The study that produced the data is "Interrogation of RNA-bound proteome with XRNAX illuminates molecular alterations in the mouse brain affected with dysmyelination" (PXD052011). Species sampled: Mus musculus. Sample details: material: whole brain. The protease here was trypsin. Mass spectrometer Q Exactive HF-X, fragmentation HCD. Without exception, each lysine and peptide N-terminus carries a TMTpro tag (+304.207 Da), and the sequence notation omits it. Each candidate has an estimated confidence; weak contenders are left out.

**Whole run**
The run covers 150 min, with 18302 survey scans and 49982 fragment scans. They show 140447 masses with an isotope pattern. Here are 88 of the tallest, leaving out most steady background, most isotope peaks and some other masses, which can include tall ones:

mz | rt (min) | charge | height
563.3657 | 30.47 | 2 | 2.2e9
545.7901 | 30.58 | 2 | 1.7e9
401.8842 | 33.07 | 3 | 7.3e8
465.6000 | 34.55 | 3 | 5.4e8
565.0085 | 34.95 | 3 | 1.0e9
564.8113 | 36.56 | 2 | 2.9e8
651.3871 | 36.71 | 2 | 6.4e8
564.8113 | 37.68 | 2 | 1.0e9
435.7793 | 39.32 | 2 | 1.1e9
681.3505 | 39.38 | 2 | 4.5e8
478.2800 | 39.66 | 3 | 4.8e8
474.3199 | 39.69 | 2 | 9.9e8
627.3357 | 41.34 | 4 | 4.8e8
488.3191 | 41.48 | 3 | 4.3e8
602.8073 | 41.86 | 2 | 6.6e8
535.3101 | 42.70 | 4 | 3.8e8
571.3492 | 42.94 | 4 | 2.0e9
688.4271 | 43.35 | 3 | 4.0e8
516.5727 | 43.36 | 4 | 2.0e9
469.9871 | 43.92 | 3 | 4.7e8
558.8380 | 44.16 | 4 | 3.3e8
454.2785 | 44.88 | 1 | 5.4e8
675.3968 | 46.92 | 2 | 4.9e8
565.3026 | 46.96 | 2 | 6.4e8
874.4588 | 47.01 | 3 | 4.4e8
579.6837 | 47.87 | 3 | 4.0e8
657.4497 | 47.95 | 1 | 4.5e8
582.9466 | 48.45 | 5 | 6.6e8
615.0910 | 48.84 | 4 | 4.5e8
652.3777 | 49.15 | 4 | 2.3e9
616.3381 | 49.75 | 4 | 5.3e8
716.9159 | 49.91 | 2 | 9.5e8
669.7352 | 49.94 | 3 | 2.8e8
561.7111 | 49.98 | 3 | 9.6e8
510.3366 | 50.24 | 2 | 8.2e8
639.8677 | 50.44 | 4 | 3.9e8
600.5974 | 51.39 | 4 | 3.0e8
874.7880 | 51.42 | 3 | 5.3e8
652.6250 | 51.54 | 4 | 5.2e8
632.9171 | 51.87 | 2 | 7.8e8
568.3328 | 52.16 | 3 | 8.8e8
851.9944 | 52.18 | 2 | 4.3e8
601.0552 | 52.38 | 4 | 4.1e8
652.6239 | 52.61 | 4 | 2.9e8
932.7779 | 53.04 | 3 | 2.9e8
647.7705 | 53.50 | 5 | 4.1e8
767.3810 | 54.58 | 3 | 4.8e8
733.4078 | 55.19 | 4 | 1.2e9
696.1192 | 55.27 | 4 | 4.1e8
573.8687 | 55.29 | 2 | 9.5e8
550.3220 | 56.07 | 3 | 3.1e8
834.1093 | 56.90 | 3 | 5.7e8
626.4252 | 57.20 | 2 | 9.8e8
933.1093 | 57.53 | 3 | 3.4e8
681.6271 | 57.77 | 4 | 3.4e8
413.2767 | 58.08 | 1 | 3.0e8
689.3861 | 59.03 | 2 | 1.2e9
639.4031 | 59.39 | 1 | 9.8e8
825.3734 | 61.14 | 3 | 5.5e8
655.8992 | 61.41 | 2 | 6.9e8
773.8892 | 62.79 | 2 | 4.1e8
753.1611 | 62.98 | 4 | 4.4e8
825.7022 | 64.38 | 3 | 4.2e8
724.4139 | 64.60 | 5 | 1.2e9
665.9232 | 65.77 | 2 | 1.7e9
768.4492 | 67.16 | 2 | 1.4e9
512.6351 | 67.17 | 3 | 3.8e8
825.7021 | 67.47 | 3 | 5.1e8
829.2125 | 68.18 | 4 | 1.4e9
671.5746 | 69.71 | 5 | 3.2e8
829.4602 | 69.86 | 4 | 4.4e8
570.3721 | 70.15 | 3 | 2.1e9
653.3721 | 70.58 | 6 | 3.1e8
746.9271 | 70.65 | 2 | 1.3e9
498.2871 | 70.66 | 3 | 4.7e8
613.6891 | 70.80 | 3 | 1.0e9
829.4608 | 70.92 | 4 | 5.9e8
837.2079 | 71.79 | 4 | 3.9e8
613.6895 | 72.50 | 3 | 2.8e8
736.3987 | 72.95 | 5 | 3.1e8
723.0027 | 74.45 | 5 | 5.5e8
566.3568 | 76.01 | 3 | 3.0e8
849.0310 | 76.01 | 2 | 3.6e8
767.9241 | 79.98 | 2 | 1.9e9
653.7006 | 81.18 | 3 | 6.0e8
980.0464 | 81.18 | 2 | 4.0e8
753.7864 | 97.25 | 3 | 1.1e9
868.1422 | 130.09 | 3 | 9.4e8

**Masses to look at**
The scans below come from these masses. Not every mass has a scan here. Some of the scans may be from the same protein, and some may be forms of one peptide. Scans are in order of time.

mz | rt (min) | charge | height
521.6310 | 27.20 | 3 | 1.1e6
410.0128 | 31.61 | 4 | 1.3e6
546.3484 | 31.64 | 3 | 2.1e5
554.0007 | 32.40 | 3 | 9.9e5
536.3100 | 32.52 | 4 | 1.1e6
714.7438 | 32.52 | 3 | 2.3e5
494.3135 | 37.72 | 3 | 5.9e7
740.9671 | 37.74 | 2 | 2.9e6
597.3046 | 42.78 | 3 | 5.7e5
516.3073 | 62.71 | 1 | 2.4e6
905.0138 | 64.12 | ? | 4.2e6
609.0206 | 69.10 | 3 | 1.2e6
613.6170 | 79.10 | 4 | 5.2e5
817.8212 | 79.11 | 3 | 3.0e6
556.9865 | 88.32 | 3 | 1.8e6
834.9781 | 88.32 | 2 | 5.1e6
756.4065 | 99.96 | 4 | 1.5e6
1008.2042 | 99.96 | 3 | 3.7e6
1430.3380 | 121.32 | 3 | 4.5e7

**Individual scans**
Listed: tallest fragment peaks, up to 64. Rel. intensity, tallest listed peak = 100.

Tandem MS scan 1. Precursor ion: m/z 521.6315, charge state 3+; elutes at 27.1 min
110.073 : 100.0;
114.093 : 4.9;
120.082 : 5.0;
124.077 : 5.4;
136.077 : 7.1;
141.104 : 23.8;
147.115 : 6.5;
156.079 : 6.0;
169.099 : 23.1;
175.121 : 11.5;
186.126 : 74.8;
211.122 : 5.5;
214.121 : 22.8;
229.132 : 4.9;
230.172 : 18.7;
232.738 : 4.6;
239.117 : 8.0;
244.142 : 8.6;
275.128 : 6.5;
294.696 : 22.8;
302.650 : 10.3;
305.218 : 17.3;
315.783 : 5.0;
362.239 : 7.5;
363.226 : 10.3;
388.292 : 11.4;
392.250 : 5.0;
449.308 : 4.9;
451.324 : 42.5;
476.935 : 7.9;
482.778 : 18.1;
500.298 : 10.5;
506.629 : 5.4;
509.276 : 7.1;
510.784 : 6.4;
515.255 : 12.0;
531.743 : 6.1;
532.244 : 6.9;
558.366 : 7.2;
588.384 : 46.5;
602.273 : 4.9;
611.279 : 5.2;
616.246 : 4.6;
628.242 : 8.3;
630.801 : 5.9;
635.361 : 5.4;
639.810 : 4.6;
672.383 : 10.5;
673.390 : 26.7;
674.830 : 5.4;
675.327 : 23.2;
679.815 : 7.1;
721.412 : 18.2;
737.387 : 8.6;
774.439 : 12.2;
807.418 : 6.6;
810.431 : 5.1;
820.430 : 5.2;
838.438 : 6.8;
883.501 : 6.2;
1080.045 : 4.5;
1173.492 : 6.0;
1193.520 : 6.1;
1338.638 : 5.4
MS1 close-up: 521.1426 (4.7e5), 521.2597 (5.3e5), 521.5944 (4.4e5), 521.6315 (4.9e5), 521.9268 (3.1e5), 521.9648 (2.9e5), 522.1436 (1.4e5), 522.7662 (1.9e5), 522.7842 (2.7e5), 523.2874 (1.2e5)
Matched peaks: 110.073 [immonium H], 588.384 [y2], 451.324 [y1], 673.390 [b4-64], 294.696 [y2^2+], 305.218 [whole tag], 774.439 [b5-64], 500.298 [p-64^3+], 363.226 [y3^2+], 737.387 [b4], 362.239 [b1], 558.366 [b3-64], 509.276 [b2], 838.438 [b5], 820.430 [b5-18]
Interpretation: GM[Oxidation]LDTHHK [0.99]
From: Eukaryotic translation initiation factor 5 (Eif5, P59325)

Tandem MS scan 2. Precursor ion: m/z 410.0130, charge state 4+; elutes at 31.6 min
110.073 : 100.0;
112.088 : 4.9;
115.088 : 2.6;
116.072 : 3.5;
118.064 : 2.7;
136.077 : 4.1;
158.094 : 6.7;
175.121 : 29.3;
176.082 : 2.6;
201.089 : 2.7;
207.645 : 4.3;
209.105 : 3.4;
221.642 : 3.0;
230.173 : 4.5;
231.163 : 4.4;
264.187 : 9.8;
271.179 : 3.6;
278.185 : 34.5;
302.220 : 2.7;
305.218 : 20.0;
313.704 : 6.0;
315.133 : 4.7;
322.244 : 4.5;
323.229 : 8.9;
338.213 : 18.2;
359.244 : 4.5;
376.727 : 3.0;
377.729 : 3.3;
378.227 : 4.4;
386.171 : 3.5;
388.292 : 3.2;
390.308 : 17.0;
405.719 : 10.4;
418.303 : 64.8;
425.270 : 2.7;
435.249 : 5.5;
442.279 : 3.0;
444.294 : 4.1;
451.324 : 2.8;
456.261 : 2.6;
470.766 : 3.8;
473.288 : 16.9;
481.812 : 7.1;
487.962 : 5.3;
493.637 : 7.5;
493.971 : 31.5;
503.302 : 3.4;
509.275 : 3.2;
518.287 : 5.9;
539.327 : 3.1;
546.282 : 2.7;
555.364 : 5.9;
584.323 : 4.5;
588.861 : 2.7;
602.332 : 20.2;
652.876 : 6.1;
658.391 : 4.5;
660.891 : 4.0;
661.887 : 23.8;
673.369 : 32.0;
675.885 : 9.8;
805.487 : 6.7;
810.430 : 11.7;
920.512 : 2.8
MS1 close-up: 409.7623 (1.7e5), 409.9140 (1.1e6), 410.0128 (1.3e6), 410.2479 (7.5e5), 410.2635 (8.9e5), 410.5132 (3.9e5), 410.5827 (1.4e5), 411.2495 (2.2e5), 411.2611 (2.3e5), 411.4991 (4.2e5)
Matched peaks: 175.121 [y1], 305.218 [whole tag], 338.213 [b3^2+], 481.812 [y5^2+], 158.094 [y1-17], 112.088 [immonium R-17], 658.391 [b3-17], 231.163 [b1^2+], 539.327 [y6^2+], 425.270 [y4^2+], 588.861 [y7^2+]
Interpretation: RVDIQNKR [0.90]
From: Transcriptional activator protein Pur-alpha (Pura, P42669)

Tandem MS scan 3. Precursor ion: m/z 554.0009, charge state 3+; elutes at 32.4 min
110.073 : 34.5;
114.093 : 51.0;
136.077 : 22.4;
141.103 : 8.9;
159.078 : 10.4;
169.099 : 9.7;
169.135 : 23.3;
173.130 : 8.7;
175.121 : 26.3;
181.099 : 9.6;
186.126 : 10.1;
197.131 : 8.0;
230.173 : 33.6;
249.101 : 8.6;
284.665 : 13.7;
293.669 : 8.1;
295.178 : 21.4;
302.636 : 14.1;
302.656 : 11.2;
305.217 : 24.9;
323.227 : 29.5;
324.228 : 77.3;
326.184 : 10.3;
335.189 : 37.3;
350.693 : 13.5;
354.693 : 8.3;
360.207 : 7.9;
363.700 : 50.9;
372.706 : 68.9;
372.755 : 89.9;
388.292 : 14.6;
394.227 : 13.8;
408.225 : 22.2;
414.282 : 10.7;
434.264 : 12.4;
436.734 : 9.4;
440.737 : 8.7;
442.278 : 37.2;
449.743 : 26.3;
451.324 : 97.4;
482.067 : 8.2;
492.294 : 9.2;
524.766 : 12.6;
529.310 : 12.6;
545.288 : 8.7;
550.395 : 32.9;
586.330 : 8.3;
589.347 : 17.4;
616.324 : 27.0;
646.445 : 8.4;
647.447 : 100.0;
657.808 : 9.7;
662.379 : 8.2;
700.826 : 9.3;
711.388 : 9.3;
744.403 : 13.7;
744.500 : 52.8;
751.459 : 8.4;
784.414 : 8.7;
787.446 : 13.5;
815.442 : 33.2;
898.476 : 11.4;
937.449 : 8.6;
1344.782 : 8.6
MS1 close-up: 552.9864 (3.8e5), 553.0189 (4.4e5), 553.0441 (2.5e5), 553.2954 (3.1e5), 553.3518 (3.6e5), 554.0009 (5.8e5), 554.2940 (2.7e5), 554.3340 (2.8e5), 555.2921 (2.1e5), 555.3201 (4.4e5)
Matched peaks: 647.447 [y3], 451.324 [y1], 372.755 [y4^2+], 324.228 [y3^2+], 372.706 [b5^2+], 744.500 [y4], 363.700 [b5-18^2+], 335.189 [b4-18^2+], 442.278 [b1], 110.073 [immonium H], 815.442 [b6], 550.395 [y2], 449.743 [b7-18^2+], 305.217 [whole tag], 169.135 [PV-28 internal], 408.225 [b6^2+], 744.403 [b5], 284.665 [b3-18^2+], 787.446 [a6], 529.310 [b2], 898.476 [b7-18], 414.282 [a1], 159.078 [GT internal], 586.330 [b3], 293.669 [b3^2+], 197.131 [PV internal]
Interpretation: HSGTGATPPVK [0.99]
From: Paired amphipathic helix protein Sin3a (Sin3a, Q60520)

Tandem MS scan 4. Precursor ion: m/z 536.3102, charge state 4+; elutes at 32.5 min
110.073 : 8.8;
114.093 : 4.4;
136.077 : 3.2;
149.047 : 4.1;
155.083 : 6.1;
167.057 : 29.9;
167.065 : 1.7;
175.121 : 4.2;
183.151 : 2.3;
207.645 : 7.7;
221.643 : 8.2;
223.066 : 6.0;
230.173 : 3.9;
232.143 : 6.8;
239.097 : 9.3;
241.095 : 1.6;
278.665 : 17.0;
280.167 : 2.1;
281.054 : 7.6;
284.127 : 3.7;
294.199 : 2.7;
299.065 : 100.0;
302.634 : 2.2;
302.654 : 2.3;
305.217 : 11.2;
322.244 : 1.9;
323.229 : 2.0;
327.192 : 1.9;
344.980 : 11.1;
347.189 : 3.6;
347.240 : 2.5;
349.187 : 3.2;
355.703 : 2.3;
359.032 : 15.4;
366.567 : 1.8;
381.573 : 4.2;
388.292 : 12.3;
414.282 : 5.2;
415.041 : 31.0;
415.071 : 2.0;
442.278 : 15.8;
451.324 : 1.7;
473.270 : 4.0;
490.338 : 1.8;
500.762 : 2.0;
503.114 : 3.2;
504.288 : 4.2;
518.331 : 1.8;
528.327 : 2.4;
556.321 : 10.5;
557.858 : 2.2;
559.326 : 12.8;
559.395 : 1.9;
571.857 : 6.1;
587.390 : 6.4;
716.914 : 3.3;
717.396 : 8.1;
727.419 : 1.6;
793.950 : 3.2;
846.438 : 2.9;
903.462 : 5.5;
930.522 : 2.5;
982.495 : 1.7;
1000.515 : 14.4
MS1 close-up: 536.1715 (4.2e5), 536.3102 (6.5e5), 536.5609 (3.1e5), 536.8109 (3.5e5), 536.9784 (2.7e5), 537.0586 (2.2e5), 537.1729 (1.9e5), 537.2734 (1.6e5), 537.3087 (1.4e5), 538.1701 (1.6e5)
Matched peaks: 278.665 [b2^2+], 442.278 [b1], 1000.515 [y10], 559.326 [y5], 305.217 [whole tag], 556.321 [b2], 110.073 [immonium H], 221.643 [b1^2+], 717.396 [y7], 587.390 [PGK internal], 571.857 [b5^2+], 903.462 [y9], 414.282 [a1], 381.573 [b5^3+], 175.121 [y1], 284.127 [PGE internal], 347.189 [b4-17^2+], 716.914 [y11^2+], 793.950 [y13^2+], 349.187 [y3], 846.438 [y8], 528.327 [a2], 355.703 [b4^2+], 280.167 [y5^2+], 500.762 [y10^2+], 327.192 [b3^2+]
Interpretation: HNPGKPGEGTPISSR [0.99]
From: Zinc finger CCCH type containing 7B (Zc3h7b, F8VPP8)

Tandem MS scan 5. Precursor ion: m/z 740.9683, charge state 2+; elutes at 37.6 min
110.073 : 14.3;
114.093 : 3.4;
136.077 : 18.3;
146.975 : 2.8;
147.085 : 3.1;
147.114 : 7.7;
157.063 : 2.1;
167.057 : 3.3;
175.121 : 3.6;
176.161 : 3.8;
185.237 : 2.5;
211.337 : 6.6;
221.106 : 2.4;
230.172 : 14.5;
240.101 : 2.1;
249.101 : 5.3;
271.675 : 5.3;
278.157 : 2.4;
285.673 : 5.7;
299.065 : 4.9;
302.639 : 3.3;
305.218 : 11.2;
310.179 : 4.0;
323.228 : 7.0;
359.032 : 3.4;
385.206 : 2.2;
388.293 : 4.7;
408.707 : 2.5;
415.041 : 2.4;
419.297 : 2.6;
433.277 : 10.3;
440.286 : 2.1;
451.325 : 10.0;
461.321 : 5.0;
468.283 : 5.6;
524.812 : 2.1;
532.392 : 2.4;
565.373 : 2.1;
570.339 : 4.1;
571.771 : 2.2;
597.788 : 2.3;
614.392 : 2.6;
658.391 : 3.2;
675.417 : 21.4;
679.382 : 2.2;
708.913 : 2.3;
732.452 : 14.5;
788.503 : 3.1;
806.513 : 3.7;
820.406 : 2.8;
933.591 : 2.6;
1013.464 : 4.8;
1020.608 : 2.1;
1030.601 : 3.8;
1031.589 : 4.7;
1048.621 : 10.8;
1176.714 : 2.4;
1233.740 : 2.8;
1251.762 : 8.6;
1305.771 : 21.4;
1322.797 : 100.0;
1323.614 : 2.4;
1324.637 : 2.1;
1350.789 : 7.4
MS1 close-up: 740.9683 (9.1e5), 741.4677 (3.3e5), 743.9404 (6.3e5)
Matched peaks: 675.417 [b3], 732.452 [p-17^2+], 305.218 [whole tag], 451.325 [y1], 461.321 [b1], 1030.601 [b6], 806.513 [y4], 658.391 [b3-17], 788.503 [b4], 532.392 [a2], 1020.608 [y6], 565.373 [y2]
Interpretation: RVDIQNK [0.95]
From: Transcriptional activator protein Pur-alpha (Pura, P42669)

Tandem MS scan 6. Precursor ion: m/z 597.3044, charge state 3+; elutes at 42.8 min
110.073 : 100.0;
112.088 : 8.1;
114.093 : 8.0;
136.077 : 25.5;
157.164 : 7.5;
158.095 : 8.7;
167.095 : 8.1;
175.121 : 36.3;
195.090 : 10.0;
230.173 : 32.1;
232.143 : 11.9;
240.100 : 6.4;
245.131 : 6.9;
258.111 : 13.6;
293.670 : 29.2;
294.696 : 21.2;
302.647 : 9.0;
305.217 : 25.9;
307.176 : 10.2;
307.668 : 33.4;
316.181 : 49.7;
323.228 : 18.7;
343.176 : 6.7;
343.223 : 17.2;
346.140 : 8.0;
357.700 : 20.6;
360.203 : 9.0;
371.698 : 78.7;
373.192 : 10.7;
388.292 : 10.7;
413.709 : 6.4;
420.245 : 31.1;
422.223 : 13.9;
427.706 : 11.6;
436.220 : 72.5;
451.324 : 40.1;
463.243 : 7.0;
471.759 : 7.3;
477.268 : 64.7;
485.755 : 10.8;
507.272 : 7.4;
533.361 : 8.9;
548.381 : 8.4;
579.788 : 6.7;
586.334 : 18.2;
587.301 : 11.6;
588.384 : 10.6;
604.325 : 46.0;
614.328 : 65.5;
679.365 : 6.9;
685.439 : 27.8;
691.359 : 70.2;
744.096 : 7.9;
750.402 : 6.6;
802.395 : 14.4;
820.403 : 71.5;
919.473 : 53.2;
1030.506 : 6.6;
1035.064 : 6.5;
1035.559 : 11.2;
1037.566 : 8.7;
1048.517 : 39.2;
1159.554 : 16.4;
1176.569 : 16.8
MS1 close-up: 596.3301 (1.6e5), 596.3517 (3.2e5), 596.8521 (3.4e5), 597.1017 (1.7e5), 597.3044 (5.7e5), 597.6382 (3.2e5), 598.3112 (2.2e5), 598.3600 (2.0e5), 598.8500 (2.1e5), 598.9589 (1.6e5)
Matched peaks: 110.073 [immonium H], 371.698 [b4^2+], 436.220 [b5^2+], 820.403 [y7], 691.359 [y6], 614.328 [b3], 477.268 [b2], 919.473 [y8], 604.325 [y5], 1048.517 [y9], 175.121 [y1], 307.668 [b3^2+], 420.245 [b1], 305.217 [whole tag], 586.334 [a3], 1176.569 [y10], 1159.554 [y10-17], 802.395 [y7-18], 258.111 [QE internal], 232.143 [y2], 587.301 [y5-17], 427.706 [b5-17^2+], 485.755 [b6^2+], 373.192 [PFQ internal], 195.090 [GH internal], 360.203 [y3], 158.095 [y1-17], 167.095 [GH-28 internal], 112.088 [immonium R-17], 507.272 [y4], 245.131 [PF internal], 579.788 [y10-18^2+], 343.176 [y3-17], 1030.506 [y9-18], 240.100 [QE-18 internal]
Interpretation: N[Deamidated]GHQEVESPFQGR [0.99]
From: Sodium channel regulatory subunit beta-3 (Scn3b, Q8BHK2)

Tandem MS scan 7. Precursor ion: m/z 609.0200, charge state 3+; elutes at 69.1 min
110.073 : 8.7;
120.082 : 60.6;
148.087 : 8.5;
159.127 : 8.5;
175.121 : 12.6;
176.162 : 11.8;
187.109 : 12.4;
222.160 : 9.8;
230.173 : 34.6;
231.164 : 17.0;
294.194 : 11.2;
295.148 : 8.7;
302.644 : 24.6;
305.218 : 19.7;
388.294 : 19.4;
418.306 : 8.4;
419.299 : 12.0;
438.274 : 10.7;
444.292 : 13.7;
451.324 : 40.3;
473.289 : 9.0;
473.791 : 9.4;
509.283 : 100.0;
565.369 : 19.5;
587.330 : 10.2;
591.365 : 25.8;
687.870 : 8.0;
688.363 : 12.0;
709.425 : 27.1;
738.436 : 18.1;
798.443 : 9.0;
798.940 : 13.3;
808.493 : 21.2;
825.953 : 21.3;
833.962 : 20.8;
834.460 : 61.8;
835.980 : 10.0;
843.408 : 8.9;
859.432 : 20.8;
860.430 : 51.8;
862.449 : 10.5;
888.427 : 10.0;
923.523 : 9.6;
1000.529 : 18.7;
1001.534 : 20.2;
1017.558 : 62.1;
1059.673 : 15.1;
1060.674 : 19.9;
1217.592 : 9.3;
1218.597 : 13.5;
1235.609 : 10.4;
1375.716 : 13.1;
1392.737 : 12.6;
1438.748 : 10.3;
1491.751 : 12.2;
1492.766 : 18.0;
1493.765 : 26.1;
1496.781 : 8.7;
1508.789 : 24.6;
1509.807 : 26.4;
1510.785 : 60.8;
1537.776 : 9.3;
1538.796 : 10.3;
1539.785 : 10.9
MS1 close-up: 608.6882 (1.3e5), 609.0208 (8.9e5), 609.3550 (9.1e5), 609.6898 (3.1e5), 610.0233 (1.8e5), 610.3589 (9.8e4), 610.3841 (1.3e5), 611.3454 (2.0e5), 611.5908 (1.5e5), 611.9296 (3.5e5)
Matched peaks: 509.283 [b5^2+], 1017.558 [b5], 120.082 [immonium F], 451.324 [y1], 709.425 [y4], 591.365 [b2-17], 808.493 [y5], 1001.534 [b5-17 iso1], 305.218 [whole tag], 565.369 [y2], 1000.529 [b5-17], 738.436 [b3-17], 231.164 [b1^2+], 587.330 [b7^2+], 923.523 [y6], 687.870 [b9^2+]
Interpretation: RFFFDVGSNK [0.99]
From: Transcriptional activator protein Pur-alpha (Pura, P42669)

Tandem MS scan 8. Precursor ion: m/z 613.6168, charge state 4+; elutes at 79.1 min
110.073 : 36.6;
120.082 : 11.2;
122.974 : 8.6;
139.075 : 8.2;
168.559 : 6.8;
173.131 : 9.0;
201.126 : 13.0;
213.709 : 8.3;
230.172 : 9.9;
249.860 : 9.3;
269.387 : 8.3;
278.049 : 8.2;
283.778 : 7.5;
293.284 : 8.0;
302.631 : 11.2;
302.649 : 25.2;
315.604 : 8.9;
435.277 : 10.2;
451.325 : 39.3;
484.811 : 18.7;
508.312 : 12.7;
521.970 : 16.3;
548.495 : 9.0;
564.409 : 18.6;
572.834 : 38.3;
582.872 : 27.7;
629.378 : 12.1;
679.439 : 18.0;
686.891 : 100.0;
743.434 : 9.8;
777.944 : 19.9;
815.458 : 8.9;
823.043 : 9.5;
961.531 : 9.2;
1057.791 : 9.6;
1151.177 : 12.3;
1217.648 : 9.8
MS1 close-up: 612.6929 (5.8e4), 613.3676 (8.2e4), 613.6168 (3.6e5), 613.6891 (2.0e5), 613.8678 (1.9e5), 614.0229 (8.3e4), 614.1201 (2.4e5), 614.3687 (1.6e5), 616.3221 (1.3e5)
Matched peaks: 686.891 [b6^2+], 451.325 [y1], 572.834 [b4^2+], 777.944 [b8-18^2+], 564.409 [y2], 679.439 [y3], 201.126 [LS internal], 508.312 [b3^2+], 629.378 [b5^2+], 743.434 [b7^2+], 173.131 [LS-28 internal]
Interpretation: YDKQ[Deamidated]IDLSTVDLK [0.99]
From: Mesencephalic astrocyte-derived neurotrophic factor (Manf, Q9CXI5)

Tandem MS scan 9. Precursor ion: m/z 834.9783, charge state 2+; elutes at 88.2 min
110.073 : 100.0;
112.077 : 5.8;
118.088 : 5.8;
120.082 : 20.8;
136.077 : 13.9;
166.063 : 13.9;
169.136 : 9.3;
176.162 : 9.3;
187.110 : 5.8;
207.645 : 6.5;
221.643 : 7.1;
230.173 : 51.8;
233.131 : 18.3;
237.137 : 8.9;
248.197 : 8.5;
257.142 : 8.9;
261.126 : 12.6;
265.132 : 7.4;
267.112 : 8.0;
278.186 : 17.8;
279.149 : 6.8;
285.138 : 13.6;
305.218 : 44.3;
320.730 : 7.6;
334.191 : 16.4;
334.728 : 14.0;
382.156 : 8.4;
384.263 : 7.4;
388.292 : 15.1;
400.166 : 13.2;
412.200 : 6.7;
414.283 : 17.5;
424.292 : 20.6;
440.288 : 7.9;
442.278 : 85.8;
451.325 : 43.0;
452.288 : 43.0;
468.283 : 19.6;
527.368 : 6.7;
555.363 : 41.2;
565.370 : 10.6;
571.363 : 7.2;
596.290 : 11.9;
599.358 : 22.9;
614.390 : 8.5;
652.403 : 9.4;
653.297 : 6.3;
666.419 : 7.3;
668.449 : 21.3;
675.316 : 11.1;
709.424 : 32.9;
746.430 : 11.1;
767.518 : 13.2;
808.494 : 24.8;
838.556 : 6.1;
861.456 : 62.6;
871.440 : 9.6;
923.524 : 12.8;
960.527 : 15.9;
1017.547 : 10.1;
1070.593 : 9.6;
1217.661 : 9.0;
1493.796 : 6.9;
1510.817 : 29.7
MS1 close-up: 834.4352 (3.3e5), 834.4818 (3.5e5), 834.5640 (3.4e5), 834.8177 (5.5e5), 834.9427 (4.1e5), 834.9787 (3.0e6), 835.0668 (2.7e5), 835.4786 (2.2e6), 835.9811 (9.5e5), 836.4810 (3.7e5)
Relative to scan 7, the neutral mass is about 156.10 Da lighter. Recurring here: that scan's y1, y2, y4, y5 and y6. Moved by the same mass: that scan's b5 to 861.456 (b4 here).
Matched peaks: 861.456 [b4], 305.218 [whole tag], 452.288 [b1], 451.325 [y1], 709.424 [y4], 808.494 [y5], 599.358 [b2], 120.082 [immonium F], 424.292 [a1], 960.527 [b5], 923.524 [y6], 746.430 [b3], 565.370 [y2], 1017.547 [b6], 1070.593 [y7], 652.403 [y3], 1217.661 [y8], 571.363 [a2]
Interpretation: FFFDVGSNK [0.99]
From: Transcriptional activator protein Pur-alpha (Pura, P42669)

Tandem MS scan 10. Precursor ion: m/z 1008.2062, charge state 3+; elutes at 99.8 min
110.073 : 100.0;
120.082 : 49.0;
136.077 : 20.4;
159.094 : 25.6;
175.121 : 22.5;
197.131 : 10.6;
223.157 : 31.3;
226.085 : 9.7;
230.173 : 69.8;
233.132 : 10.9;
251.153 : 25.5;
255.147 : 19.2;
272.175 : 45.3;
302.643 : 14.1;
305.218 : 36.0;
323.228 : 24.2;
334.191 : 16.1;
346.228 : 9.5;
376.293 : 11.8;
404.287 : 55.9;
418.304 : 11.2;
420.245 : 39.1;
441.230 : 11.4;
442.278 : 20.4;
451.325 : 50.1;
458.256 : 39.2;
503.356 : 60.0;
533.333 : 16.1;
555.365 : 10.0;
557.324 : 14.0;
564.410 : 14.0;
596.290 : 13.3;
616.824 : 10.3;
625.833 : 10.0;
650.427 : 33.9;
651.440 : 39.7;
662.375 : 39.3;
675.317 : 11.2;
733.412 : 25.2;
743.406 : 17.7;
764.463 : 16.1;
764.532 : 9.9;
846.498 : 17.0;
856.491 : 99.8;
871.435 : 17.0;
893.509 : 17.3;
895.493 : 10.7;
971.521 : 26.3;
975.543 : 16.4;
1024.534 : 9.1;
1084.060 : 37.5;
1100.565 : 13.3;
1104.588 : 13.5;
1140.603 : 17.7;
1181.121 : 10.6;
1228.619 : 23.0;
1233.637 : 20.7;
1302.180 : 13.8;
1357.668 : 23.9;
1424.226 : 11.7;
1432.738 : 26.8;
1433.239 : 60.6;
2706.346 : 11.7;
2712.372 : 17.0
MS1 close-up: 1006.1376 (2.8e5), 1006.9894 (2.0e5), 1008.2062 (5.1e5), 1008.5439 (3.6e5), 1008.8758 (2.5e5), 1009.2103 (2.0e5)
Matched peaks: 856.491 [y6], 272.175 [y2], 662.375 [b3], 458.256 [y3], 420.245 [b1], 1084.060 [b13^2+], 305.218 [whole tag], 971.521 [y7], 159.094 [immonium W], 733.412 [b4], 1357.668 [y10], 1228.619 [y9], 175.121 [y1], 1233.637 [b8], 255.147 [y2-17], 743.406 [y5], 1140.603 [b14^2+], 846.498 [b5], 975.543 [b6], 533.333 [b2], 557.324 [y4], 1302.180 [y18^2+], 1104.588 [b7], 1100.565 [y8], 441.230 [y3-17], 895.493 [y11^2+], 1181.121 [y16^2+], 1024.534 [y13^2+]
Interpretation: DLEALEEEKEQEDLWVWPR [0.99]
From: Brevican core protein (Bcan, Q61361)

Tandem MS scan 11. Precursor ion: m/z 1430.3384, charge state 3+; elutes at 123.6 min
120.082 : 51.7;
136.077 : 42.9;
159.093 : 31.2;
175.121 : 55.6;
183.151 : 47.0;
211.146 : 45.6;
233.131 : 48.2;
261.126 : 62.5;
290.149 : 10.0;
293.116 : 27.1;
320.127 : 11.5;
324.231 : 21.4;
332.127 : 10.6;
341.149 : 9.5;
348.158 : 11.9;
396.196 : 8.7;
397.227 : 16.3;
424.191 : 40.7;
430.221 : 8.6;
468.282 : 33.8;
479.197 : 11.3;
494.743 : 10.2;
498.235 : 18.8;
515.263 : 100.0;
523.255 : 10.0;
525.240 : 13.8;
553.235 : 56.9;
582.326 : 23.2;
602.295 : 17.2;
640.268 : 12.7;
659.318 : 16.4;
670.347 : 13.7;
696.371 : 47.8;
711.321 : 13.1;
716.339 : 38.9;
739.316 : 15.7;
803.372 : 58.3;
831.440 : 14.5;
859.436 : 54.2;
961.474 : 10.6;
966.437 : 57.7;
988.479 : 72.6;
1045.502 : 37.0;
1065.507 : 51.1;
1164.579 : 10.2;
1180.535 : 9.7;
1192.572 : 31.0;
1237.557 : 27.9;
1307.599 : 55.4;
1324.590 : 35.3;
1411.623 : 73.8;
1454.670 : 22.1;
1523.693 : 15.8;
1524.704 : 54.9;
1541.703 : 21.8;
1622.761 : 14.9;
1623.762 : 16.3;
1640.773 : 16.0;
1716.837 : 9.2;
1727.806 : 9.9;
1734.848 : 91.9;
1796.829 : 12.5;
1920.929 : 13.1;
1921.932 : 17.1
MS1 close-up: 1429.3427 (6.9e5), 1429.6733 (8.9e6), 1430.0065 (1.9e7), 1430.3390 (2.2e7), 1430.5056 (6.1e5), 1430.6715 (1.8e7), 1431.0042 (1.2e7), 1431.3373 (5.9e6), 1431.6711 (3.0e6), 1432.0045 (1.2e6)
Matched peaks: none made
Interpretation: none found

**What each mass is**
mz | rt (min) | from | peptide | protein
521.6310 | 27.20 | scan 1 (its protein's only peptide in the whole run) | GM[Oxidation]LDTHHK | Eif5 (rests on one peptide)
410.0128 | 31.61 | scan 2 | RVDIQNKR | Pura
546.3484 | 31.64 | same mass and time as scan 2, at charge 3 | RVDIQNKR | Pura
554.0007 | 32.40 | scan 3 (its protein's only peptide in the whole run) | HSGTGATPPVK | Sin3a (rests on one peptide)
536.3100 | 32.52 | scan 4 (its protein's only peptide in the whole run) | HNPGKPGEGTPISSR | Zc3h7b (rests on one peptide)
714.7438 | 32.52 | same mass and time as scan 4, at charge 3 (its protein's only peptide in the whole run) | HNPGKPGEGTPISSR | Zc3h7b (rests on one peptide)
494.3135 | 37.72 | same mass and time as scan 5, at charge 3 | RVDIQNK | Pura
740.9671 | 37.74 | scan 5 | RVDIQNK | Pura
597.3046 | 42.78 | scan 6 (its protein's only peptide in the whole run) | N[Deamidated]GHQEVESPFQGR | Scn3b (rests on one peptide)
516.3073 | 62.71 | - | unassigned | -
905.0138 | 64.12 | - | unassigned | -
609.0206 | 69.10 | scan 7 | RFFFDVGSNK | Pura
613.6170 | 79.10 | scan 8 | YDKQ[Deamidated]IDLSTVDLK | Manf
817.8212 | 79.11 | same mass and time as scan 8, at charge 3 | YDKQ[Deamidated]IDLSTVDLK | Manf
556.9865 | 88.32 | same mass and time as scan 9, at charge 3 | FFFDVGSNK | Pura
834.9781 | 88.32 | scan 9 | FFFDVGSNK | Pura
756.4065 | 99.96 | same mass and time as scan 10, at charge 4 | DLEALEEEKEQEDLWVWPR | Bcan
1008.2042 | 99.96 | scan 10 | DLEALEEEKEQEDLWVWPR | Bcan
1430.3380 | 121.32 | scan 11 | unassigned | -

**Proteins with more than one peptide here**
- Scans 2, 5, 7 and 9: 4 peptides of Transcriptional activator protein Pur-alpha (Pura, P42669). These scans cover residues 64-71 and 229-238 of its 321 residues.